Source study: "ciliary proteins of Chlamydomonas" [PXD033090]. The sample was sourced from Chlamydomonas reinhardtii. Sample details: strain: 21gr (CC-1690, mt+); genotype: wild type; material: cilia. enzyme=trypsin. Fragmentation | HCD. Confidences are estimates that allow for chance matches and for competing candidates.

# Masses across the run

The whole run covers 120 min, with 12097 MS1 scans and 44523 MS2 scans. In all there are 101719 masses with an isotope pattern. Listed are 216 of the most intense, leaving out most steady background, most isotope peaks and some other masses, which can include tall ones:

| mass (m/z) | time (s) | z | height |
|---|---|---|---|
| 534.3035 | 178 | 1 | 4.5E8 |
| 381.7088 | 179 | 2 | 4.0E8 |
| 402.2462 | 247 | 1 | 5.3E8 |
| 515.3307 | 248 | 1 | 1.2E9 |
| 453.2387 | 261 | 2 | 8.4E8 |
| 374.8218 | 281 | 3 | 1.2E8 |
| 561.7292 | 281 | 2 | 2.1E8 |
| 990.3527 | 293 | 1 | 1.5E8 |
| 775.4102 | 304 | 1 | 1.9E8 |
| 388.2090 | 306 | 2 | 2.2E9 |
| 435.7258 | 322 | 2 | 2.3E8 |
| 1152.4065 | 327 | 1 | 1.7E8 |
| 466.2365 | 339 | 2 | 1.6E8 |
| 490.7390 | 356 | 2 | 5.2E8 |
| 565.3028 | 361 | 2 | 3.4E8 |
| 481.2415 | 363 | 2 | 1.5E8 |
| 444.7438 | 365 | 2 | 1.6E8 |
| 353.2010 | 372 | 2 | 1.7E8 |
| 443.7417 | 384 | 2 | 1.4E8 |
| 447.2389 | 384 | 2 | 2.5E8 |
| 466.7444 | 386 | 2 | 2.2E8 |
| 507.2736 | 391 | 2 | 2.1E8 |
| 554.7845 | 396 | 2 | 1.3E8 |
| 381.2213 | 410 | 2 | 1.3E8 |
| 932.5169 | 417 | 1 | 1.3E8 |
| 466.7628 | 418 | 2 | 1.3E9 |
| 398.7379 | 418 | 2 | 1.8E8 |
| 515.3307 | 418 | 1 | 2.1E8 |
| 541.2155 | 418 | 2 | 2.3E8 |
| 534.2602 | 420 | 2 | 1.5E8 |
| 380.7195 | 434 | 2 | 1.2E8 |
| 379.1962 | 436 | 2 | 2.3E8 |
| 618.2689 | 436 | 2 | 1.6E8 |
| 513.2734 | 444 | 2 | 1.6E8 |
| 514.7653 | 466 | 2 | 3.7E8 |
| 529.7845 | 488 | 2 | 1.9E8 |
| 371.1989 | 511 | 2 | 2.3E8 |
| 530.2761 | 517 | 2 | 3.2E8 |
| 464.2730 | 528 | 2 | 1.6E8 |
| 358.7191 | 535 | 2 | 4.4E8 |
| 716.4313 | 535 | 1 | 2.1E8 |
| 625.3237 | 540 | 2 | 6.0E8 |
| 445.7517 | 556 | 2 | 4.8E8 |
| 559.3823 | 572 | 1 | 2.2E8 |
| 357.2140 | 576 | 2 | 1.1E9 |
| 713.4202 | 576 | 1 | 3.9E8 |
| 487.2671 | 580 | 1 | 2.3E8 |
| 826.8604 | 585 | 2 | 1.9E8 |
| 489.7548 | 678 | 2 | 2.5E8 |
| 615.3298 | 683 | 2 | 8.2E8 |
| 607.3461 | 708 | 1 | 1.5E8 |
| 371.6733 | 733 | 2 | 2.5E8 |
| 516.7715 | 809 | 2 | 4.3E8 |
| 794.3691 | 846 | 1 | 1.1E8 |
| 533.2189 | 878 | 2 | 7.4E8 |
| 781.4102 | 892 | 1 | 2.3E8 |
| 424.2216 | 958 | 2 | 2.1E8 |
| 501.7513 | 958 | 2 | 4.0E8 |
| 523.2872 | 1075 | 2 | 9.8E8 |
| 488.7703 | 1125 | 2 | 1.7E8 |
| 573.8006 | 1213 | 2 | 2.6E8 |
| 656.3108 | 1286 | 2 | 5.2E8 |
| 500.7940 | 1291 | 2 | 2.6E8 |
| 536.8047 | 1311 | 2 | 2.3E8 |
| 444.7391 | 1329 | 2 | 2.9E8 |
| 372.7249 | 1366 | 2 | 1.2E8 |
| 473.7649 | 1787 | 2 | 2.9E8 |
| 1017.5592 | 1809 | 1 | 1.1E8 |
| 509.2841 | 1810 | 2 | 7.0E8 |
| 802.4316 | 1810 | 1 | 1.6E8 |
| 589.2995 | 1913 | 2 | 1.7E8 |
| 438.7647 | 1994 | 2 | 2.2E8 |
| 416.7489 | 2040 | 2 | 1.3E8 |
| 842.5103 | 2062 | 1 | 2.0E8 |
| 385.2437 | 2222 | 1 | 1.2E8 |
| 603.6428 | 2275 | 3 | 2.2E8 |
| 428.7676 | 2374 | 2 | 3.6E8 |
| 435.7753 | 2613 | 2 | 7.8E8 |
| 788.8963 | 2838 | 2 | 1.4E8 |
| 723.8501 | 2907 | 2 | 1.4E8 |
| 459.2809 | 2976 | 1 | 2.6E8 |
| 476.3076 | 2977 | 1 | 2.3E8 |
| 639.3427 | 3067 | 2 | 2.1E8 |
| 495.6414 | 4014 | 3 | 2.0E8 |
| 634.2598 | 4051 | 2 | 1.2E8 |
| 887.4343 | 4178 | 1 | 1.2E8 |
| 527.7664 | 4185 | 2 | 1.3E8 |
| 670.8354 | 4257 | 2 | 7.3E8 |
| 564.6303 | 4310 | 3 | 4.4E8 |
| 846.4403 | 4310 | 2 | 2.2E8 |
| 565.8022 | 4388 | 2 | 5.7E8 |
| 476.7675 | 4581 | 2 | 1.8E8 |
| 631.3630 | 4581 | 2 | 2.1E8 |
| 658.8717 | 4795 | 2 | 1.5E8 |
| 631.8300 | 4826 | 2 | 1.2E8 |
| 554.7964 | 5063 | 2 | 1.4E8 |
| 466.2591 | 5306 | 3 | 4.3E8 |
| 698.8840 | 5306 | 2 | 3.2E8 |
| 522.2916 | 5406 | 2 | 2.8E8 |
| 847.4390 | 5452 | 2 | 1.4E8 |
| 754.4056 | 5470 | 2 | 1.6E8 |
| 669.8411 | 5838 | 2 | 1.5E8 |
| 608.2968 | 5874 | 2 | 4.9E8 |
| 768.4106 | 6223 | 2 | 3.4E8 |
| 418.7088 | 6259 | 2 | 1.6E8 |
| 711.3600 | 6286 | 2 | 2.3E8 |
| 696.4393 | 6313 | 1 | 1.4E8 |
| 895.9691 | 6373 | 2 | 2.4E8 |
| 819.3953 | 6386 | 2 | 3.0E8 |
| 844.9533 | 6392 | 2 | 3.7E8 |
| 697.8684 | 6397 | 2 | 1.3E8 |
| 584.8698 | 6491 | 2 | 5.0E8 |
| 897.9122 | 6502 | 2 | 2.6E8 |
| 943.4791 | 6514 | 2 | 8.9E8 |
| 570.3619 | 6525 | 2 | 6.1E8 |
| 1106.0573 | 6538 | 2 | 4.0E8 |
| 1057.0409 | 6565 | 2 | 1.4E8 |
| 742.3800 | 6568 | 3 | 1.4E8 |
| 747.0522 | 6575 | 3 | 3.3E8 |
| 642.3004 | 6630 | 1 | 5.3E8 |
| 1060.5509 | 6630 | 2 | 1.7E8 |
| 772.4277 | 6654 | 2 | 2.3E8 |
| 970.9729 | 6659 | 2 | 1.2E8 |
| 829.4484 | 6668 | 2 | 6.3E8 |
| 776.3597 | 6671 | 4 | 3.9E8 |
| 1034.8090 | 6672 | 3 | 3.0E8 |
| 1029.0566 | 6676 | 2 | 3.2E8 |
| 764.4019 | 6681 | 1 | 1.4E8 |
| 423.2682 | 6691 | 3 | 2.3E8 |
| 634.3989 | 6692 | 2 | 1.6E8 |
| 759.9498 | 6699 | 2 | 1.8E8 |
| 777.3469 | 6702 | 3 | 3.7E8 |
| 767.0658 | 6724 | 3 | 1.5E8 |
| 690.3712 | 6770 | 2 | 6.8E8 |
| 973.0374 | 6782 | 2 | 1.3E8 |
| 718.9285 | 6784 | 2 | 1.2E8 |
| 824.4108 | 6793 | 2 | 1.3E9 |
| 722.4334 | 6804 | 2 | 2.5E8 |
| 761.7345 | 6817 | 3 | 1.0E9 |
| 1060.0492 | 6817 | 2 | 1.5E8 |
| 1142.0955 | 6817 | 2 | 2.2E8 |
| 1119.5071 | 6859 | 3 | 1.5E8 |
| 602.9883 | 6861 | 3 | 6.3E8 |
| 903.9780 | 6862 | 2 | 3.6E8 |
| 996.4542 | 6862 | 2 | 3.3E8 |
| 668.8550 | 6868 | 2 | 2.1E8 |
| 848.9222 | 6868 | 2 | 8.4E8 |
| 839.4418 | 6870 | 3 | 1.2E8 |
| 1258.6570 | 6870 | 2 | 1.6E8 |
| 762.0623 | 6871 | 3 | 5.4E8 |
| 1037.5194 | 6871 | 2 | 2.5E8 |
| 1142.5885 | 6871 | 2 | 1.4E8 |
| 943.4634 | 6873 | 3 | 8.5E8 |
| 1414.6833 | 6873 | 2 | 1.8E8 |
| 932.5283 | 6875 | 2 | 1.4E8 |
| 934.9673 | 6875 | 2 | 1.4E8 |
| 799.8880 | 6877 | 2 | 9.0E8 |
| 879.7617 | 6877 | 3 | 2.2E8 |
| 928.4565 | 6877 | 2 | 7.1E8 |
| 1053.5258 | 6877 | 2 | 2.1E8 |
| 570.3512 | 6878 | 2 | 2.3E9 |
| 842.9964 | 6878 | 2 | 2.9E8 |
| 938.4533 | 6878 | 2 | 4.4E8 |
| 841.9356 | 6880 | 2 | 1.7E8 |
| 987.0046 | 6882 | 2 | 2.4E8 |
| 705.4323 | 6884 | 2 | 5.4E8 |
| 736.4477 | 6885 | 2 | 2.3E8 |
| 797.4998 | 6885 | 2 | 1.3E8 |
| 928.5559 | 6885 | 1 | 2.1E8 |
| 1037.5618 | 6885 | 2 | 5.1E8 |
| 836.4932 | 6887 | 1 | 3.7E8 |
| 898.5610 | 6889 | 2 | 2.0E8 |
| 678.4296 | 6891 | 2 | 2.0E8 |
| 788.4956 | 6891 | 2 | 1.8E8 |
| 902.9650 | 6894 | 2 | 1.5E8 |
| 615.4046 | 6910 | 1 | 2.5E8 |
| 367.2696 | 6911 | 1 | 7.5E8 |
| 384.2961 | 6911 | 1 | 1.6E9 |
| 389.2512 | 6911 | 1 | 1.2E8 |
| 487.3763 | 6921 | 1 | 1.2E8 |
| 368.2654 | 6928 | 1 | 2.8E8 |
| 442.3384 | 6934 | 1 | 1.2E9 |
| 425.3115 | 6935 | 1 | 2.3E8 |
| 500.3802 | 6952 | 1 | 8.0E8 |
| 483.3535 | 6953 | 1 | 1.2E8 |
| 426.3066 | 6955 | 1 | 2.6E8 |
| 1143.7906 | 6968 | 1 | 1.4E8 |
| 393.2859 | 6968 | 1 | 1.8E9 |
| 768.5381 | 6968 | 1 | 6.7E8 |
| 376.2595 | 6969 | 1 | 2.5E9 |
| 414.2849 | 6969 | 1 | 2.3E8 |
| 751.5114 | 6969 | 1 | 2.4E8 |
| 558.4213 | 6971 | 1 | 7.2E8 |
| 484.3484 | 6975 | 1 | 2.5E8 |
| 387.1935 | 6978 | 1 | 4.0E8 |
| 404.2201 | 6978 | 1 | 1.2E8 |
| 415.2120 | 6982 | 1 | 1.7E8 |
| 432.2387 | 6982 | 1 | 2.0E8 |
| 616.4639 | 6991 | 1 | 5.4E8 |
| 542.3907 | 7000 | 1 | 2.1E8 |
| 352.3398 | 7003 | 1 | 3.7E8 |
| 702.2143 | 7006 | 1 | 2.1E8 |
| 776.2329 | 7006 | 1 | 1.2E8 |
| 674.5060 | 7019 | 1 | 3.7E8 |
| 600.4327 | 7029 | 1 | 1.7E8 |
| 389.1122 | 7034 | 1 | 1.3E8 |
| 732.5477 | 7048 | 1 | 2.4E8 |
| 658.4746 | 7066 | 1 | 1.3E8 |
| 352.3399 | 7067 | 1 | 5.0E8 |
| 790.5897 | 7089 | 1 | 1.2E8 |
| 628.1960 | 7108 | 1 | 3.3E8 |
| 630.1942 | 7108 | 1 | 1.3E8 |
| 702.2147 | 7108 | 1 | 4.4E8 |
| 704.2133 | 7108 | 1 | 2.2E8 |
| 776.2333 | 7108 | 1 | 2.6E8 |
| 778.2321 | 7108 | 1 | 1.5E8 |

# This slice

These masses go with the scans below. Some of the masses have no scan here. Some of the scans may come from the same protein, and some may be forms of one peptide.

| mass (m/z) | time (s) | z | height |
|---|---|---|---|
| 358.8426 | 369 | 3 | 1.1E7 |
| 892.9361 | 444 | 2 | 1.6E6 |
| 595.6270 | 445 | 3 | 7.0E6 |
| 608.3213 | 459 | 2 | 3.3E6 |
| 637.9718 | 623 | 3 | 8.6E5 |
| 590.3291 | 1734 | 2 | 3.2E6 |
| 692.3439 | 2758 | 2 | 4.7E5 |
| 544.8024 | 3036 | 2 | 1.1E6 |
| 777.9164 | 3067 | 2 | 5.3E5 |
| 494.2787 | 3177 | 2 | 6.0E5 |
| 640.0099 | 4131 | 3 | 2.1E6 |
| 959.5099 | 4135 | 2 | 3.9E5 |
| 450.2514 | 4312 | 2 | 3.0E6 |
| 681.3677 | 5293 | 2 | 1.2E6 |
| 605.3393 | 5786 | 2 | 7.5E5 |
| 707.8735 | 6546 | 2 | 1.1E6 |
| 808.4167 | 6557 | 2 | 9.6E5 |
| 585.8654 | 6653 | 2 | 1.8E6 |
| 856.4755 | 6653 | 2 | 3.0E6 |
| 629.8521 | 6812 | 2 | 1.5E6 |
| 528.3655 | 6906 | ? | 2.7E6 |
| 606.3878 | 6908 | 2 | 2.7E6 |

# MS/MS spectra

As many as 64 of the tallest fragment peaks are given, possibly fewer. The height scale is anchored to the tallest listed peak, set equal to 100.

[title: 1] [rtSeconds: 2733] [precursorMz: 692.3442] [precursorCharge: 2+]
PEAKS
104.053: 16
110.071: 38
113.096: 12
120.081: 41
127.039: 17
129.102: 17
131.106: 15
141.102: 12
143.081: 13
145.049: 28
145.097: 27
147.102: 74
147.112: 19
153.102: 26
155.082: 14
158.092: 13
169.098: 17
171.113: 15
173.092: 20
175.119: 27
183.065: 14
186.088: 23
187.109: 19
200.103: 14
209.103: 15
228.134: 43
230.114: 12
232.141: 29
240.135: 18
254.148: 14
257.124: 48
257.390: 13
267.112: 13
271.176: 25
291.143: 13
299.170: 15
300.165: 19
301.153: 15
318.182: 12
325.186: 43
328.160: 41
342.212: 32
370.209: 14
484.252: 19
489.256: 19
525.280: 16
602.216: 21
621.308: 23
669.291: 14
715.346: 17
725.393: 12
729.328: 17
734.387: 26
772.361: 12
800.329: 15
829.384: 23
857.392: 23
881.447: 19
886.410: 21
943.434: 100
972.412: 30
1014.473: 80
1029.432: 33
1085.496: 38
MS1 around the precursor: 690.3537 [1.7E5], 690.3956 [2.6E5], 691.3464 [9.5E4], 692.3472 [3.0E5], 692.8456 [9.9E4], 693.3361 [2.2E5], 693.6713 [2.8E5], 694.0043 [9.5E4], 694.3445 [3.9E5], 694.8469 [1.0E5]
Peak identities: 175.119 is y1 | 232.141 is y2 | 489.256 is y4 | 715.346 is y6 | 772.361 is y7 | 829.384 is y8 | 886.410 is y9 | 943.434 is y10 | 1014.473 is y11 | 1085.496 is y12 | 171.113 is b2 | 228.134 is b3 | 299.170 is b4 | 370.209 is b5 | 158.092 is y1-NH3 | 153.102 is b2-H2O | 271.176 is a4 | 342.212 is a5 | 186.088 is int(GGA) | 200.103 is int(GAA) | 257.124 is int(GGAA)
Peptide matches: {"LGGAAAGGGGPEAWGR": "near certain"}

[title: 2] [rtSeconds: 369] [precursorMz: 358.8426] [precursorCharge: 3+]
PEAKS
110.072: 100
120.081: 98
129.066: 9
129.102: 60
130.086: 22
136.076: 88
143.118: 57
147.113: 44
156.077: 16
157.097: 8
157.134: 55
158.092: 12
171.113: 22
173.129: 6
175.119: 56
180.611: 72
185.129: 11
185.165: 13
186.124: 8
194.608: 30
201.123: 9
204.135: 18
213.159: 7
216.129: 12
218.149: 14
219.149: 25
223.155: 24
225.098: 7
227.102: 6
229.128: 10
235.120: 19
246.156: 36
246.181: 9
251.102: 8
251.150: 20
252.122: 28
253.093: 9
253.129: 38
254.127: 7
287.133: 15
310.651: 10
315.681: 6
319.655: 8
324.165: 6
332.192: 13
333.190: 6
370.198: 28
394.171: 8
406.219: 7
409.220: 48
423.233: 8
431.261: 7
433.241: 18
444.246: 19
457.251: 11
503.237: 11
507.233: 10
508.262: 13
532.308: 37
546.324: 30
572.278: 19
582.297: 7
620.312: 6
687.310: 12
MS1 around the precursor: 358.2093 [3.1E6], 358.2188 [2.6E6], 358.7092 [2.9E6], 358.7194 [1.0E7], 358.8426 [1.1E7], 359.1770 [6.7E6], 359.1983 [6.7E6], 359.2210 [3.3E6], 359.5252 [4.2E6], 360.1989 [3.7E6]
Peak identities: 175.119 is y1 | 246.156 is y2 | 409.220 is y3 | 572.278 is y4 | 687.310 is y5 | 251.150 is b2 | 194.608 is b3²⁺ | 503.237 is b4 | 252.122 is b4²⁺ | 158.092 is y1-NH3 | 229.128 is y2-NH3 | 370.198 is b3-H2O | 223.155 is a2 | 110.072 is H immonium | 136.076 is Y immonium
Peptide matches: {"HIHDYYAR": "near certain"}

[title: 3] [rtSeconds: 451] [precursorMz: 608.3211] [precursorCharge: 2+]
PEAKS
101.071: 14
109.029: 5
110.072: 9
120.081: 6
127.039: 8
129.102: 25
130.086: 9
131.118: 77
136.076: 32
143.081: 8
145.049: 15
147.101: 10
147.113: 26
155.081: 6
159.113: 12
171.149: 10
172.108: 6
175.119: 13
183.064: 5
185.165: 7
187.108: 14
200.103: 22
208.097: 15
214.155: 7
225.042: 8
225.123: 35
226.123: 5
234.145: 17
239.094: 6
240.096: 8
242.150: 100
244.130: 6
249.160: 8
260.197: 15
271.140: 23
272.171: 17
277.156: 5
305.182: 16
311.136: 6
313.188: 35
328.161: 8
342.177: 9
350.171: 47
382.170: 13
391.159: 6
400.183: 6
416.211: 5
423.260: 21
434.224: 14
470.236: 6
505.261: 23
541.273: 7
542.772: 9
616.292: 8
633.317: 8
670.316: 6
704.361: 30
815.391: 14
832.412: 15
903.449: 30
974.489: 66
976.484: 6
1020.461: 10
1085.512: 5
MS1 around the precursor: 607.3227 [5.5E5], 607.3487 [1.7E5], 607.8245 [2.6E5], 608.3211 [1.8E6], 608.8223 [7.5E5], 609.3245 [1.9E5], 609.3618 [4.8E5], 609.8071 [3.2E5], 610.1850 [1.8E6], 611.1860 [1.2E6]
Peak identities: 147.113 is y1 | 234.145 is y2 | 305.182 is y3 | 434.224 is y4 | 505.261 is y5 | 633.317 is y6 | 704.361 is y7 | 832.412 is y8 | 903.449 is y9 | 974.489 is y10 | 242.150 is b2 | 313.188 is b3 | 129.102 is y1-H2O | 130.086 is y1-NH3 | 416.211 is y4-H2O | 616.292 is y6-NH3 | 815.391 is y8-NH3 | 1085.512 is y11-NH3 | 542.772 is y11-H2O²⁺ | 225.123 is b2-NH3 | 214.155 is a2 | 143.081 is int(AA) | 172.108 is int(QA-CO) | 200.103 is int(QA) | 271.140 is int(QAA) | 328.161 is int(QAQ) | 342.177 is int(AAQA) | 400.183 is int(AQAE) | 101.071 is Q immonium
Peptide matches: {"LQAAQAQAEASK": "near certain"}

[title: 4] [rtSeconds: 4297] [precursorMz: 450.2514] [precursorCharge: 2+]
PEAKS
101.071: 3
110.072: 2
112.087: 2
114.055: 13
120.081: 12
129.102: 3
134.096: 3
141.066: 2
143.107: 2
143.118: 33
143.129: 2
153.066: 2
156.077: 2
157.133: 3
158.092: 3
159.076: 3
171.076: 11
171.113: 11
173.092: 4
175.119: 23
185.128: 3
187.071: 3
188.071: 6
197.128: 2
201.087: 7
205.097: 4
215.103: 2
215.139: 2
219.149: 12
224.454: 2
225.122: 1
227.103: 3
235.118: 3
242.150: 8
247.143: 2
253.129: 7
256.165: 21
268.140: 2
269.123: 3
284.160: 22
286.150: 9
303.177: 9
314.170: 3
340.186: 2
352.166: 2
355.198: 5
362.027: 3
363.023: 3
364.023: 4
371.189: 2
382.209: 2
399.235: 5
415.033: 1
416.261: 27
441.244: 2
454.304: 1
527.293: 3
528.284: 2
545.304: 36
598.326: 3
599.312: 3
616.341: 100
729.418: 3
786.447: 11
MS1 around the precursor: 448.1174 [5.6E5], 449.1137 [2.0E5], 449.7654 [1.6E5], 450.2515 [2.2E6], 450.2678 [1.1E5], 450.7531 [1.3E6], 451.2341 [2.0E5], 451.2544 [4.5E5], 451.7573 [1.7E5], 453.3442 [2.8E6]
Peak identities: 175.119 is y1 | 303.177 is y2 | 416.261 is y3 | 545.304 is y4 | 616.341 is y5 | 729.418 is y6 | 786.447 is y7 | 114.055 is b1 | 171.076 is b2 | 284.160 is b3 | 355.198 is b4 | 158.092 is y1-NH3 | 286.150 is y2-NH3 | 399.235 is y3-NH3 | 527.293 is y4-H2O | 598.326 is y5-H2O | 599.312 is y5-NH3 | 153.066 is b2-H2O | 256.165 is a3 | 441.244 is parent-H2O²⁺ | 143.118 is int(GL-CO) | 157.133 is int(LA-CO) | 171.113 is int(GL) | 173.092 is int(AE-CO) | 185.128 is int(LA) | 201.087 is int(AE) | 242.150 is int(LQ) | 314.170 is int(LAE) | 371.189 is int(ELQ) | 101.071 is Q immonium | 112.087 is R-NH3 immonium
Peptide matches: {"(ac)-AGLAELQR": "near certain"}

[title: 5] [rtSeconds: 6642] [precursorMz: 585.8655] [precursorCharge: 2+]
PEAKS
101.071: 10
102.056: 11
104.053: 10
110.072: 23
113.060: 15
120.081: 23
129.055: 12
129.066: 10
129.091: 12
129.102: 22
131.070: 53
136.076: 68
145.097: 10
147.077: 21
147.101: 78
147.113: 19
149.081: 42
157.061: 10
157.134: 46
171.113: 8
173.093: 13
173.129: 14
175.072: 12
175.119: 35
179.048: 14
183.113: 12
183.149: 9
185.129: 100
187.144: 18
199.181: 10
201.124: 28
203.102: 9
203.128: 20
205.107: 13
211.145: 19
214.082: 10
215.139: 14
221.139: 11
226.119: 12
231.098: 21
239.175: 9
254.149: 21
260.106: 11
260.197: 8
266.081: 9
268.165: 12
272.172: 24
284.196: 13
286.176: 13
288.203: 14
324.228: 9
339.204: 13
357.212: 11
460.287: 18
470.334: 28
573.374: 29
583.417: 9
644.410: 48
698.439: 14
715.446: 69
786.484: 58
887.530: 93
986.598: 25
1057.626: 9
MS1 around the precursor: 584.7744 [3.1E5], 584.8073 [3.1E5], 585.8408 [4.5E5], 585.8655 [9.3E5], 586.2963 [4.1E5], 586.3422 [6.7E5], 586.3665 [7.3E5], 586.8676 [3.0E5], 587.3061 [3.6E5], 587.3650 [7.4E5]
Peak identities: 175.119 is y1 | 288.203 is y2 | 460.287 is y4 | 573.374 is y5 | 644.410 is y6 | 715.446 is y7 | 786.484 is y8 | 887.530 is y9 | 986.598 is y10 | 1057.626 is y11 | 185.129 is b2 | 284.196 is b3 | 157.134 is a2 | 268.165 is int(ALT-H2O) | 286.176 is int(ALT) | 357.212 is int(AALT)
Peptide matches: {"LAVTAAALTALR": "near certain"}

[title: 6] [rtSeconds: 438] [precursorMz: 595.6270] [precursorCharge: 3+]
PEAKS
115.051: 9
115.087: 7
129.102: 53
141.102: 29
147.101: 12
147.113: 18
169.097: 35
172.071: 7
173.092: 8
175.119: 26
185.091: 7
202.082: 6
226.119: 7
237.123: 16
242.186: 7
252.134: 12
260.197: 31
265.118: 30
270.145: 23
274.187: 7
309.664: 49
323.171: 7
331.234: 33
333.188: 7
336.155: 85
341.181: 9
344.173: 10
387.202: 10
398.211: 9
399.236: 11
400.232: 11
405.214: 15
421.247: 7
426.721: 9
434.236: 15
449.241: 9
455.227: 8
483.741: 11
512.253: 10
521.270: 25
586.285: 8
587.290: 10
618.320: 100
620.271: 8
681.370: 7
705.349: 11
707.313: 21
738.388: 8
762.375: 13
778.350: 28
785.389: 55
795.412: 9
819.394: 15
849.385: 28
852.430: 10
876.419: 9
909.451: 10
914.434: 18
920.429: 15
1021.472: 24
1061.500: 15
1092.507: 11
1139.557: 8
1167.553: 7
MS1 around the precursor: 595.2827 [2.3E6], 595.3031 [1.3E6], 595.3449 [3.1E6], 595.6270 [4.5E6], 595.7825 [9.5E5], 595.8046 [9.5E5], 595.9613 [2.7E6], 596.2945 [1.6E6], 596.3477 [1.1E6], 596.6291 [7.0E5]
Peak identities: 175.119 is y1 | 333.188 is y3 | 434.236 is y4 | 521.270 is y5 | 618.320 is y6 | 309.664 is y6²⁺ | 705.349 is y7 | 762.375 is y8 | 819.394 is y9 | 876.419 is y10 | 399.236 is b3 | 681.370 is b7 | 738.388 is b8 | 795.412 is b9 | 398.211 is b9²⁺ | 852.430 is b10 | 426.721 is b10²⁺ | 909.451 is b11 | 455.227 is b11²⁺ | 483.741 is b12²⁺ | 512.253 is b13²⁺ | 1167.553 is b15 | 252.134 is y5-H2O²⁺ | 344.173 is y7-H2O²⁺ | 1139.557 is a15 | 172.071 is int(GGG) | 202.082 is int(GGS)
Peptide matches: {"LERPGGAGGGGGGGSPSTTGR": "near certain"}

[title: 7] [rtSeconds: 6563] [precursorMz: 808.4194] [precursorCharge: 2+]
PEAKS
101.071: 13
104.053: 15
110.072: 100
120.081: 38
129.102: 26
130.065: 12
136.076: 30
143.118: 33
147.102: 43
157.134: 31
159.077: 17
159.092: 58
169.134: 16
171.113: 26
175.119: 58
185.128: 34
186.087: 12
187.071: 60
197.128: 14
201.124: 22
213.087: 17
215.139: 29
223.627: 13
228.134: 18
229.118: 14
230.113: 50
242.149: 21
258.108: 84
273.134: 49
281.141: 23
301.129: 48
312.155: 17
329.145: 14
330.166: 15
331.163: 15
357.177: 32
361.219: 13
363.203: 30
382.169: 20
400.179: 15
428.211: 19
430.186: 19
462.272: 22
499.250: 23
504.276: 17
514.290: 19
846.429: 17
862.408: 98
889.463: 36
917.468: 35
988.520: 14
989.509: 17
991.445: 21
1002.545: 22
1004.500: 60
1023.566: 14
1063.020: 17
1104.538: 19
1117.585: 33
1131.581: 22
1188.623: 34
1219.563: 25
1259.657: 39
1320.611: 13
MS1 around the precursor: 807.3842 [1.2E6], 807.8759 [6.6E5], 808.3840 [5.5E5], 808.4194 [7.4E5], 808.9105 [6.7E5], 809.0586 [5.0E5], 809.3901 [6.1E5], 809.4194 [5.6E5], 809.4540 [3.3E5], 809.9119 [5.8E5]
Peak identities: 175.119 is y1 | 504.276 is y4 | 846.429 is y7 | 917.468 is y8 | 1004.500 is y9 | 1117.585 is y10 | 1188.623 is y11 | 1259.657 is y12 | 187.071 is b2 | 258.108 is b3 | 357.177 is b4 | 428.211 is b5 | 499.250 is b6 | 159.077 is a2 | 230.113 is a3 | 242.149 is int(AAV) | 312.155 is int(EVT-H2O) | 330.166 is int(EVT) | 101.071 is Q immonium
Peptide matches: {"DAAVAALSAQVDEVTR": "near certain"}

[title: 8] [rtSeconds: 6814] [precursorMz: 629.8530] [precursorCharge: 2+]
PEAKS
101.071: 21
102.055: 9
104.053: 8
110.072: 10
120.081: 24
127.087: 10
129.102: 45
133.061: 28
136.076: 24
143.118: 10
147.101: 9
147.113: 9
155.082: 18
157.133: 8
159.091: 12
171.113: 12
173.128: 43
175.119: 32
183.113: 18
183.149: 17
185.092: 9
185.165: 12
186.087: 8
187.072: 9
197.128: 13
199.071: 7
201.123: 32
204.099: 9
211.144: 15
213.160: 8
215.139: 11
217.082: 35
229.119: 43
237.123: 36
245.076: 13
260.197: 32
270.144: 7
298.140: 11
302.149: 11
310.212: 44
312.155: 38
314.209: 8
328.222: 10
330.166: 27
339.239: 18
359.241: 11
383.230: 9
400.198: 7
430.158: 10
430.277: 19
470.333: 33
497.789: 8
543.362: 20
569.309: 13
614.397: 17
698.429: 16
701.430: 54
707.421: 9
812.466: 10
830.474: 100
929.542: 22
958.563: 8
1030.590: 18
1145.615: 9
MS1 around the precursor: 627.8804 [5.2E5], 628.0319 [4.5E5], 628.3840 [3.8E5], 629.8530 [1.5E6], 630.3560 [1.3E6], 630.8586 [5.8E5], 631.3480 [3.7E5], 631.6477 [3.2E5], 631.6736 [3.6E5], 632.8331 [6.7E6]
Peak identities: 175.119 is y1 | 359.241 is y3 | 430.277 is y4 | 543.362 is y5 | 614.397 is y6 | 701.430 is y7 | 830.474 is y8 | 929.542 is y9 | 1030.590 is y10 | 1145.615 is y11 | 229.119 is b2 | 330.166 is b3 | 812.466 is y8-H2O | 312.155 is b3-H2O | 201.123 is a2 | 102.055 is E immonium
Peptide matches: {"LDTVESALAALR": "near certain"}

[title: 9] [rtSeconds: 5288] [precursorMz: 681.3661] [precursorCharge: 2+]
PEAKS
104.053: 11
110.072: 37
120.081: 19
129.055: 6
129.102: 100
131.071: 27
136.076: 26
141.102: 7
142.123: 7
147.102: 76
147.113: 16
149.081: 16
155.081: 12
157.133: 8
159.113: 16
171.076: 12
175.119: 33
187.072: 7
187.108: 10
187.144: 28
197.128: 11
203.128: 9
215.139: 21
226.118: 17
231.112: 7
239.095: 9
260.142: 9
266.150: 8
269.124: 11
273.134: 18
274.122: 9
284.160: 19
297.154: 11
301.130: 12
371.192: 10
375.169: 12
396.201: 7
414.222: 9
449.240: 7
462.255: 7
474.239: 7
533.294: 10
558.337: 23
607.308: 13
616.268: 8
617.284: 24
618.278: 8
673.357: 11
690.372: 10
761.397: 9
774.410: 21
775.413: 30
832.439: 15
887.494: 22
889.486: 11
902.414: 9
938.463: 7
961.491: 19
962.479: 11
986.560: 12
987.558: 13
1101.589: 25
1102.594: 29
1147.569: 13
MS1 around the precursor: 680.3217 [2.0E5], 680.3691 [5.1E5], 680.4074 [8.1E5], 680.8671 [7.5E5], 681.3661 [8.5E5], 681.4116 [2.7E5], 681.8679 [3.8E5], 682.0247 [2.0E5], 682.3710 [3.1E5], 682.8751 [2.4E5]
Peak identities: 147.113 is y1 | 462.255 is y4 | 533.294 is y5 | 761.397 is y7 | 832.439 is y8 | 961.491 is y9 | 1147.569 is y11 | 215.139 is b2 | 129.102 is y1-H2O | 197.128 is b2-H2O | 284.160 is b3-H2O | 187.144 is a2
Peptide matches: {"LTSVEAEVADVTK": "near certain"}

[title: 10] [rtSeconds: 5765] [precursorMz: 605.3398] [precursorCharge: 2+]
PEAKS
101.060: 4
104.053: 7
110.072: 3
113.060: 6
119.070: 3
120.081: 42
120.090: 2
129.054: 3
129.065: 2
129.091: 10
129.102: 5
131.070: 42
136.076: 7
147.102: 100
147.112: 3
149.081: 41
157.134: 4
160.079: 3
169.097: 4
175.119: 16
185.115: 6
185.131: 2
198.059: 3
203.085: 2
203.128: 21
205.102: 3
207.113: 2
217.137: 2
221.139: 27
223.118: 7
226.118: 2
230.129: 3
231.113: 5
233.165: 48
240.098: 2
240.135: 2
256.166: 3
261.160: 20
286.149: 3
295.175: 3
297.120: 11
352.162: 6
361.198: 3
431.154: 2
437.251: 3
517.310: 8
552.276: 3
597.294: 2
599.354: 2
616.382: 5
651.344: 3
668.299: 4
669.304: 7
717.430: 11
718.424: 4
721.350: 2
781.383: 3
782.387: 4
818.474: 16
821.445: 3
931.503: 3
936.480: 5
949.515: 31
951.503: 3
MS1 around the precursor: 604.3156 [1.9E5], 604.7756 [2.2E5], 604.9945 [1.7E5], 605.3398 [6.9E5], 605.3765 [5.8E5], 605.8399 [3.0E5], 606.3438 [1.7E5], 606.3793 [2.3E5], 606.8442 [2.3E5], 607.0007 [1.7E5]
Peak identities: 175.119 is y1 | 517.310 is y4 | 616.382 is y5 | 717.430 is y6 | 818.474 is y7 | 949.515 is y8 | 261.160 is b2 | 286.149 is y2-NH3 | 599.354 is y5-NH3 | 931.503 is y8-H2O | 233.165 is a2 | 104.053 is M immonium | 120.081 is F immonium
Peptide matches: {"FIMTTVTIQR": "near certain"}

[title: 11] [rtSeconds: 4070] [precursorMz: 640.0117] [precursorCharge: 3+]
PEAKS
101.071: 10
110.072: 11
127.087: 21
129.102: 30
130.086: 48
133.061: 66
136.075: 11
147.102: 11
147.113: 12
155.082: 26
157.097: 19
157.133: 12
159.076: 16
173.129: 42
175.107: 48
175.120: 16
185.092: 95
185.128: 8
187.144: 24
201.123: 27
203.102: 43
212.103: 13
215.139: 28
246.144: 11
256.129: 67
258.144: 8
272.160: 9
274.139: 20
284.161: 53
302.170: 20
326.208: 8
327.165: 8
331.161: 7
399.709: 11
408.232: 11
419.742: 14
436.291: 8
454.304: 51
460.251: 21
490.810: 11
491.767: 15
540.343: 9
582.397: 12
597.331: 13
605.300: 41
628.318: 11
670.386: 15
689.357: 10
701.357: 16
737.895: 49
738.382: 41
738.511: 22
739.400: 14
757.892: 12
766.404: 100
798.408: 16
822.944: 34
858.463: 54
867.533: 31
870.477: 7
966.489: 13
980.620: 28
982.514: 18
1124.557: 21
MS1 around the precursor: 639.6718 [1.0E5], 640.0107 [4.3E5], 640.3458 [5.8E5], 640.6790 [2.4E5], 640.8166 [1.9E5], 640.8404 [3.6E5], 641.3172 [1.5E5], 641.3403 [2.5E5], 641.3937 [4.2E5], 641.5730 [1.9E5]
Peak identities: 175.120 is y1 | 605.300 is y5 | 1124.557 is y10 | 689.357 is y12²⁺ | 737.895 is y13²⁺ | 766.404 is y14²⁺ | 822.944 is y15²⁺ | 858.463 is y16²⁺ | 203.102 is b2 | 274.139 is b3 | 757.892 is y14-NH3²⁺ | 185.092 is b2-H2O | 256.129 is b3-H2O | 175.107 is a2 | 246.144 is a3 | 101.071 is Q immonium
Peptide matches: {"TTALGPPRPPPLDSQTNR": "very likely"}

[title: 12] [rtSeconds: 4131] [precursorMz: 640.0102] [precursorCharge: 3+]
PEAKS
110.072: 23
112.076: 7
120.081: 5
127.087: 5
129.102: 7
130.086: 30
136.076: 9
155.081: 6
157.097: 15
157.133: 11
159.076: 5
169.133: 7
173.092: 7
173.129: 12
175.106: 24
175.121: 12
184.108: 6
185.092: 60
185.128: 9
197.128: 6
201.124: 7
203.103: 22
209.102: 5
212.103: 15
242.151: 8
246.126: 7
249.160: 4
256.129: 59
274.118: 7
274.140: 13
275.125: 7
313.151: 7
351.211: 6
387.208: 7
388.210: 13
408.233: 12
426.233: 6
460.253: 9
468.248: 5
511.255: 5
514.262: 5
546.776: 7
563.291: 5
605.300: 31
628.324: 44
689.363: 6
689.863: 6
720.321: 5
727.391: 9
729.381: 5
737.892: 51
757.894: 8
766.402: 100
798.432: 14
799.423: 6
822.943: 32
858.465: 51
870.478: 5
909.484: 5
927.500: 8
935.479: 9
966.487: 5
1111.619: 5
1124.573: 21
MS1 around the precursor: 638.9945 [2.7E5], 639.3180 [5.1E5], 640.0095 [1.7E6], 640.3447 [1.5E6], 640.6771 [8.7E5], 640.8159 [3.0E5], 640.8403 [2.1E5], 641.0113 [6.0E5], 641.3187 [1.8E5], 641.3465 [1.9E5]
Same precursor as scan 11. The peaks in common include scan 11's y1, y5, y10, y12²⁺, y13²⁺, y14²⁺, y15²⁺ and y16²⁺.
Peak identities: 175.121 is y1 | 605.300 is y5 | 720.321 is y6 | 514.262 is y9²⁺ | 1124.573 is y10 | 689.363 is y12²⁺ | 737.892 is y13²⁺ | 766.402 is y14²⁺ | 822.943 is y15²⁺ | 858.465 is y16²⁺ | 203.103 is b2 | 274.140 is b3 | 729.381 is y13-NH3²⁺ | 757.894 is y14-NH3²⁺ | 185.092 is b2-H2O | 256.129 is b3-H2O | 426.233 is b5-H2O | 175.106 is a2 | 127.087 is int(GP-CO) | 155.081 is int(GP) | 157.133 is int(AL-CO) | 173.092 is int(TA) | 185.128 is int(AL) | 242.151 is int(ALG) | 351.211 is int(PPR) | 408.233 is int(GPPR) | 689.863 is y12²⁺ M+1
Peptide matches: {"TTALGPPRPPPLDSQTNR": "near certain"}

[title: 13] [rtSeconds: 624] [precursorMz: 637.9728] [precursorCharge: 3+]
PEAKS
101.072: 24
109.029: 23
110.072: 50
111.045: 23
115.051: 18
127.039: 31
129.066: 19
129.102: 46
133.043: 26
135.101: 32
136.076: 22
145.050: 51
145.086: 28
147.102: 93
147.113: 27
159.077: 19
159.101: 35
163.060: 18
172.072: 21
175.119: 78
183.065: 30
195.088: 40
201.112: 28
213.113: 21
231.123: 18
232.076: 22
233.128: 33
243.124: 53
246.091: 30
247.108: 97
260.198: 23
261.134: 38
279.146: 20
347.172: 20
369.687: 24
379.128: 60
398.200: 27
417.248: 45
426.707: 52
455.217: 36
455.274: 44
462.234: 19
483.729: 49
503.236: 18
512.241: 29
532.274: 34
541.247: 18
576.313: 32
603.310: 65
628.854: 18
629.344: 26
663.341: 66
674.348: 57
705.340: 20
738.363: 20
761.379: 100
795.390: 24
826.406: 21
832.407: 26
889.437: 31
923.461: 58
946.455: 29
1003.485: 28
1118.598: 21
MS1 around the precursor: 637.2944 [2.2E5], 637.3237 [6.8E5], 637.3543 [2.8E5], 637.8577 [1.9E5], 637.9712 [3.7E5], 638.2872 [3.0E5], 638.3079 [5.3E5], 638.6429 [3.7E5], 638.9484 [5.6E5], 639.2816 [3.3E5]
Peak identities: 175.119 is y1 | 417.248 is y3 | 532.274 is y4 | 603.310 is y5 | 674.348 is y6 | 761.379 is y7 | 832.407 is y8 | 889.437 is y9 | 946.455 is y10 | 1003.485 is y11 | 213.113 is b5²⁺ | 738.363 is b10 | 369.687 is b10²⁺ | 795.390 is b11 | 398.200 is b11²⁺ | 426.707 is b12²⁺ | 455.217 is b13²⁺ | 483.729 is b14²⁺ | 512.241 is b15²⁺ | 663.341 is b9-H2O | 503.236 is b15-H2O²⁺ | 172.072 is int(GGG)
Peptide matches: {"RPGGGAAGGGGGGGGGASAADLER": "near certain"}

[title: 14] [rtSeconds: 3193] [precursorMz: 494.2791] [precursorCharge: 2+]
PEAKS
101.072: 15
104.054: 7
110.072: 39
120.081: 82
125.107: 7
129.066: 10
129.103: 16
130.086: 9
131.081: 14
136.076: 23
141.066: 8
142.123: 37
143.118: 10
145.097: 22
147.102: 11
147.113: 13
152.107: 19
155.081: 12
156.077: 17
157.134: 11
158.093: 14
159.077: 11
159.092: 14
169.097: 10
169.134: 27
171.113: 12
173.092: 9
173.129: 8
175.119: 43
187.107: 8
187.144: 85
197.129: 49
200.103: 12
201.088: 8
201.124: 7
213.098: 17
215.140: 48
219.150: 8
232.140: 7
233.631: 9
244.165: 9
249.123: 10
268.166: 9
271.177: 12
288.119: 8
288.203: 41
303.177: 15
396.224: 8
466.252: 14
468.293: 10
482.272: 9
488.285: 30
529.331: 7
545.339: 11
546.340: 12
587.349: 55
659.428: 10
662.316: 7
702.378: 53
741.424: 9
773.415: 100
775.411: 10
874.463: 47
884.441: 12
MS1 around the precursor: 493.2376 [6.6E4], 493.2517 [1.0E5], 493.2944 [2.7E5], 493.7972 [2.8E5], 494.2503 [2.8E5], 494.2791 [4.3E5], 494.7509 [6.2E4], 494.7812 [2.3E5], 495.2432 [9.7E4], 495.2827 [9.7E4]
Peak identities: 175.119 is y1 | 288.203 is y2 | 488.285 is y4 | 587.349 is y5 | 702.378 is y6 | 773.415 is y7 | 874.463 is y8 | 215.140 is b2 | 158.093 is y1-NH3 | 271.177 is y2-NH3 | 197.129 is b2-H2O | 268.166 is b3-H2O | 187.144 is a2 | 143.118 is int(VA-CO) | 145.097 is int(TA-CO) | 155.081 is int(TA-H2O) | 171.113 is int(VA) | 173.092 is int(TA) | 201.088 is int(AE) | 288.119 is int(TAD)
Peptide matches: {"LTADVAELR": "near certain"}

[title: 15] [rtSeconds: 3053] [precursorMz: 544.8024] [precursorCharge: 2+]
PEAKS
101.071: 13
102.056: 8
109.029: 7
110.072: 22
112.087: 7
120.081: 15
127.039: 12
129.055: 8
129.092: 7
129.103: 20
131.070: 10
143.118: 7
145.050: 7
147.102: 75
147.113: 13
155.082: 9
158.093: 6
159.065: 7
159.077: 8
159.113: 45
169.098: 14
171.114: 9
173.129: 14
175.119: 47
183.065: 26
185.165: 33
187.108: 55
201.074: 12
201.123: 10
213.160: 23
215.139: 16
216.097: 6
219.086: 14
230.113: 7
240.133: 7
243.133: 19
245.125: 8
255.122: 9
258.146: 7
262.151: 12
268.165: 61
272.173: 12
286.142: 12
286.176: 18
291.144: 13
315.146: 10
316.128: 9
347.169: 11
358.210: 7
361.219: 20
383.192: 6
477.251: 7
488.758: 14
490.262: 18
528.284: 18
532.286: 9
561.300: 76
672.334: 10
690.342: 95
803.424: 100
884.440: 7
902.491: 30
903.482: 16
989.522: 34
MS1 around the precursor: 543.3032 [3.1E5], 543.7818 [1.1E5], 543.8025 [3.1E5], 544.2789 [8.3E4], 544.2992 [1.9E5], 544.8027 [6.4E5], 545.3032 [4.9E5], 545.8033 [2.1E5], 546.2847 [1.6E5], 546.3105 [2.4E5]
Peak identities: 175.119 is y1 | 262.151 is y2 | 361.219 is y3 | 490.262 is y4 | 561.300 is y5 | 690.342 is y6 | 803.424 is y7 | 902.491 is y8 | 989.522 is y9 | 187.108 is b2 | 286.176 is b3 | 158.093 is y1-NH3 | 245.125 is y2-NH3 | 672.334 is y6-H2O | 169.098 is b2-H2O | 268.165 is b3-H2O | 159.113 is a2 | 185.165 is int(VL-CO) | 213.160 is int(VL) | 215.139 is int(LE-CO) | 243.133 is int(LE) | 102.056 is E immonium | 112.087 is R-NH3 immonium
Peptide matches: {"VSVLEAEVSR": "near certain"}

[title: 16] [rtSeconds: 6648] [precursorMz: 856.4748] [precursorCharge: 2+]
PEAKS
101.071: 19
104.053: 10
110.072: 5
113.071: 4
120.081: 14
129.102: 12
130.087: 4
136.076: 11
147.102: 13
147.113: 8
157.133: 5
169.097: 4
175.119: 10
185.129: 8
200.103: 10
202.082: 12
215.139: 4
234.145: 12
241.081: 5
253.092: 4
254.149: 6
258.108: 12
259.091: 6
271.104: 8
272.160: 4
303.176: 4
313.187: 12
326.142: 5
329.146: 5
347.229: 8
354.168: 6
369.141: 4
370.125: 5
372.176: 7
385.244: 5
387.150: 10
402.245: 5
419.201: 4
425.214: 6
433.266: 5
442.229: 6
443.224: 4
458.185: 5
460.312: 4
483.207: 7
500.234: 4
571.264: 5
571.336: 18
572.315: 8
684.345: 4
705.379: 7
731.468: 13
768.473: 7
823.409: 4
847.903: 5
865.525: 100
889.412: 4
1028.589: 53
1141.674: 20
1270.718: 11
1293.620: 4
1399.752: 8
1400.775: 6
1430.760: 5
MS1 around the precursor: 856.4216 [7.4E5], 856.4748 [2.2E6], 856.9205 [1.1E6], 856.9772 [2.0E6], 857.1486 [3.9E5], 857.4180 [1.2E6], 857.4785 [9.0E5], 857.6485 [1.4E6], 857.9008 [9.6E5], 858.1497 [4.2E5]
Peak identities: 175.119 is y1 | 303.176 is y3 | 402.245 is y4 | 768.473 is y8 | 865.525 is y9 | 433.266 is y9²⁺ | 1028.589 is y10 | 1141.674 is y11 | 571.336 is y11²⁺ | 1270.718 is y12 | 1399.752 is y13 | 185.129 is b2 | 313.187 is b3 | 442.229 is b4 | 571.264 is b5 | 157.133 is a2 | 200.103 is int(AQ) | 241.081 is int(EE-H2O) | 258.108 is int(QE) | 259.091 is int(EE) | 329.146 is int(AQE) | 354.168 is int(EEI-H2O) | 369.141 is int(QEE-H2O) | 372.176 is int(EEI) | 387.150 is int(QEE) | 458.185 is int(AQEE) | 500.234 is int(QEEI) | 101.071 is Q immonium | 136.076 is Y immonium
Peptide matches: {"LAQEEIYPPVAVVAGR": "near certain"}

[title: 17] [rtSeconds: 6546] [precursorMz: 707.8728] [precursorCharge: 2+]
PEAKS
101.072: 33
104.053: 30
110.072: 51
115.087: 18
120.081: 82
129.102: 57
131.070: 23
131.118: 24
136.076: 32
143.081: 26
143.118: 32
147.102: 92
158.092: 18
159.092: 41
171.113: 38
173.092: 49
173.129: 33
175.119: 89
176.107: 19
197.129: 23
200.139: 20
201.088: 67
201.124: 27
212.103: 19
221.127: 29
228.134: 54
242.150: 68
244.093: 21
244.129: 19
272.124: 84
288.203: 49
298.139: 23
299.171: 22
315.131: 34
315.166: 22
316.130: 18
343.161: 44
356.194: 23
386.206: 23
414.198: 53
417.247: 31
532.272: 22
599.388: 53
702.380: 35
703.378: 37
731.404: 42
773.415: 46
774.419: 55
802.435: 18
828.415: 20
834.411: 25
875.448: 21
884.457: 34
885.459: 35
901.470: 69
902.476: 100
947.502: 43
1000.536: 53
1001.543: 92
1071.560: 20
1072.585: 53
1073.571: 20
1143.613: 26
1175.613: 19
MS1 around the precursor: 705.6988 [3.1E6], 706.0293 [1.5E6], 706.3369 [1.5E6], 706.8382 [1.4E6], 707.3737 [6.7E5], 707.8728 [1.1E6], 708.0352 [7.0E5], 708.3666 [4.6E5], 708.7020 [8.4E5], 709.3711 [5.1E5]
Peak identities: 175.119 is y1 | 288.203 is y2 | 417.247 is y3 | 532.272 is y4 | 702.380 is y6 | 773.415 is y7 | 901.470 is y8 | 1000.536 is y9 | 272.124 is b3 | 343.161 is b4 | 414.198 is b5 | 158.092 is y1-NH3 | 244.129 is a3 | 315.166 is a4 | 386.206 is a5 | 242.150 is int(VAA) | 299.171 is int(AVQ) | 101.072 is Q immonium | 703.378 is y6 M+1 | 774.419 is y7 M+1 | 902.476 is y8 M+1 | 1001.543 is y9 M+1
Peptide matches: {"GDVAAVQAAVDELR with an M+1 precursor": "near certain"}

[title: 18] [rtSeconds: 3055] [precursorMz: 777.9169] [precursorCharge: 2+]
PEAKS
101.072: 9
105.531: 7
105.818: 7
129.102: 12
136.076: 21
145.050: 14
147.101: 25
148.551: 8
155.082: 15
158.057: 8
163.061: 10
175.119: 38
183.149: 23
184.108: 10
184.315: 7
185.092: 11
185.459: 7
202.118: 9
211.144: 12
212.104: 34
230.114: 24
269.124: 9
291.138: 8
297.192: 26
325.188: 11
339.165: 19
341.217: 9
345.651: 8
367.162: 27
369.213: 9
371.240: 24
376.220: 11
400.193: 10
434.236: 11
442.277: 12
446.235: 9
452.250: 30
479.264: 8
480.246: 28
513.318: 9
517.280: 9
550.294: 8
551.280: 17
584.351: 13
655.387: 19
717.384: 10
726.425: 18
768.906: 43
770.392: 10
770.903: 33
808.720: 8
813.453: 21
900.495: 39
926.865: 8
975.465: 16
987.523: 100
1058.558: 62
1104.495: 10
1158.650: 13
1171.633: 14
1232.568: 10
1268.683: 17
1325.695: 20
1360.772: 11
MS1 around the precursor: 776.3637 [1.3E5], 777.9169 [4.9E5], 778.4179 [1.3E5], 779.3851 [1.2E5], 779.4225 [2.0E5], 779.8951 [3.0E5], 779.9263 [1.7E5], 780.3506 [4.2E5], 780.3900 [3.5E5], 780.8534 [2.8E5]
Peak identities: 175.119 is y1 | 371.240 is y3 | 442.277 is y4 | 513.318 is y5 | 584.351 is y6 | 655.387 is y7 | 726.425 is y8 | 813.453 is y9 | 900.495 is y10 | 987.523 is y11 | 1058.558 is y12 | 1171.633 is y13 | 1268.683 is y14 | 1325.695 is y15 | 230.114 is b2 | 212.104 is b2-H2O | 269.124 is b3-H2O | 367.162 is b4-NH3 | 479.264 is b5-H2O | 480.246 is b5-NH3 | 550.294 is b6-H2O | 551.280 is b6-NH3 | 101.072 is a1 | 202.118 is a2 | 768.906 is parent-H2O²⁺ | 155.082 is int(GP) | 183.149 is int(PL-CO) | 211.144 is int(PL) | 369.213 is int(TGPL)
Peptide matches: {"QTGPLASSSAAAAAPVR": "near certain"}

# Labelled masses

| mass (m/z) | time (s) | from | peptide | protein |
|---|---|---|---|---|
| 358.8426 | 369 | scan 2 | HIHDYYAR | Spermatogenesis-associated protein 17 (A0A2K3D8V0) |
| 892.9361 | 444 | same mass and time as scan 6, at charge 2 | LERPGGAGGGGGGGSPSTTGR | Spermatogenesis-associated protein 17 (A0A2K3D8V0) |
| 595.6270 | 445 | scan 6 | LERPGGAGGGGGGGSPSTTGR | Spermatogenesis-associated protein 17 (A0A2K3D8V0) |
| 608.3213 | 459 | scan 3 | LQAAQAQAEASK | Uncharacterized protein (A0A2K3D7D0) |
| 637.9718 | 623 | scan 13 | RPGGGAAGGGGGGGGGASAADLER | Uncharacterized protein (A0A2K3D7D0) |
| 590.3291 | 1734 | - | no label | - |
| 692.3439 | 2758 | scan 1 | LGGAAAGGGGPEAWGR | Uncharacterized protein (A0A2K3D7D0) |
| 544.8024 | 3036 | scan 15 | VSVLEAEVSR | Uncharacterized protein (A0A2K3D7D0) |
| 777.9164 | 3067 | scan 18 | QTGPLASSSAAAAAPVR | Uncharacterized protein (A0A2K3D7D0) |
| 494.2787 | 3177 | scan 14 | LTADVAELR | Uncharacterized protein (A0A2K3D7D0) |
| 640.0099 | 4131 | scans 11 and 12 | TTALGPPRPPPLDSQTNR | Spermatogenesis-associated protein 17 (A0A2K3D8V0) |
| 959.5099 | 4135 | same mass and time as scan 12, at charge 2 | TTALGPPRPPPLDSQTNR | Spermatogenesis-associated protein 17 (A0A2K3D8V0) |
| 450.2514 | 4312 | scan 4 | (ac)-AGLAELQR | Spermatogenesis-associated protein 17 (A0A2K3D8V0) |
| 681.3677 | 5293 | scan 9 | LTSVEAEVADVTK | Uncharacterized protein (A0A2K3D7D0) |
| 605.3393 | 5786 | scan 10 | FIMTTVTIQR | Spermatogenesis-associated protein 17 (A0A2K3D8V0) |
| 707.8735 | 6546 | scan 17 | GDVAAVQAAVDELR with an M+1 precursor | Uncharacterized protein (A0A2K3D7D0) |
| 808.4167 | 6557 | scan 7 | DAAVAALSAQVDEVTR | Uncharacterized protein (A0A2K3D7D0) |
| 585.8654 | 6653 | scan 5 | LAVTAAALTALR | Uncharacterized protein (A0A2K3D7D0) |
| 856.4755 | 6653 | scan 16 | LAQEEIYPPVAVVAGR | Spermatogenesis-associated protein 17 (A0A2K3D8V0) |
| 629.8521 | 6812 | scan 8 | LDTVESALAALR | Uncharacterized protein (A0A2K3D7D0) |
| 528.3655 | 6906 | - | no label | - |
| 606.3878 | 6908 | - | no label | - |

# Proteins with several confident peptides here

- Scans 1, 3, 5, 7, 8, 9, 13, 14, 15, 17 and 18: 11 peptides of Uncharacterized protein (CHLRE_11g467580v5, A0A2K3D7D0). These scans cover residues 489-504, 511-527, 643-654, 1316-1325, 1476-1489, 1738-1746, 1859-1870, 2039-2051, 2193-2204, 2334-2349 and 2411-2434 of its 2613 residues.
- Scans 2, 4, 6, 10, 11, 12 and 16: 6 peptides of Spermatogenesis-associated protein 17 (CHLRE_11g482300v5, A0A2K3D8V0). These scans cover residues 2-9, 56-65, 111-118, 242-262, 303-318 and 359-376 of its 427 residues.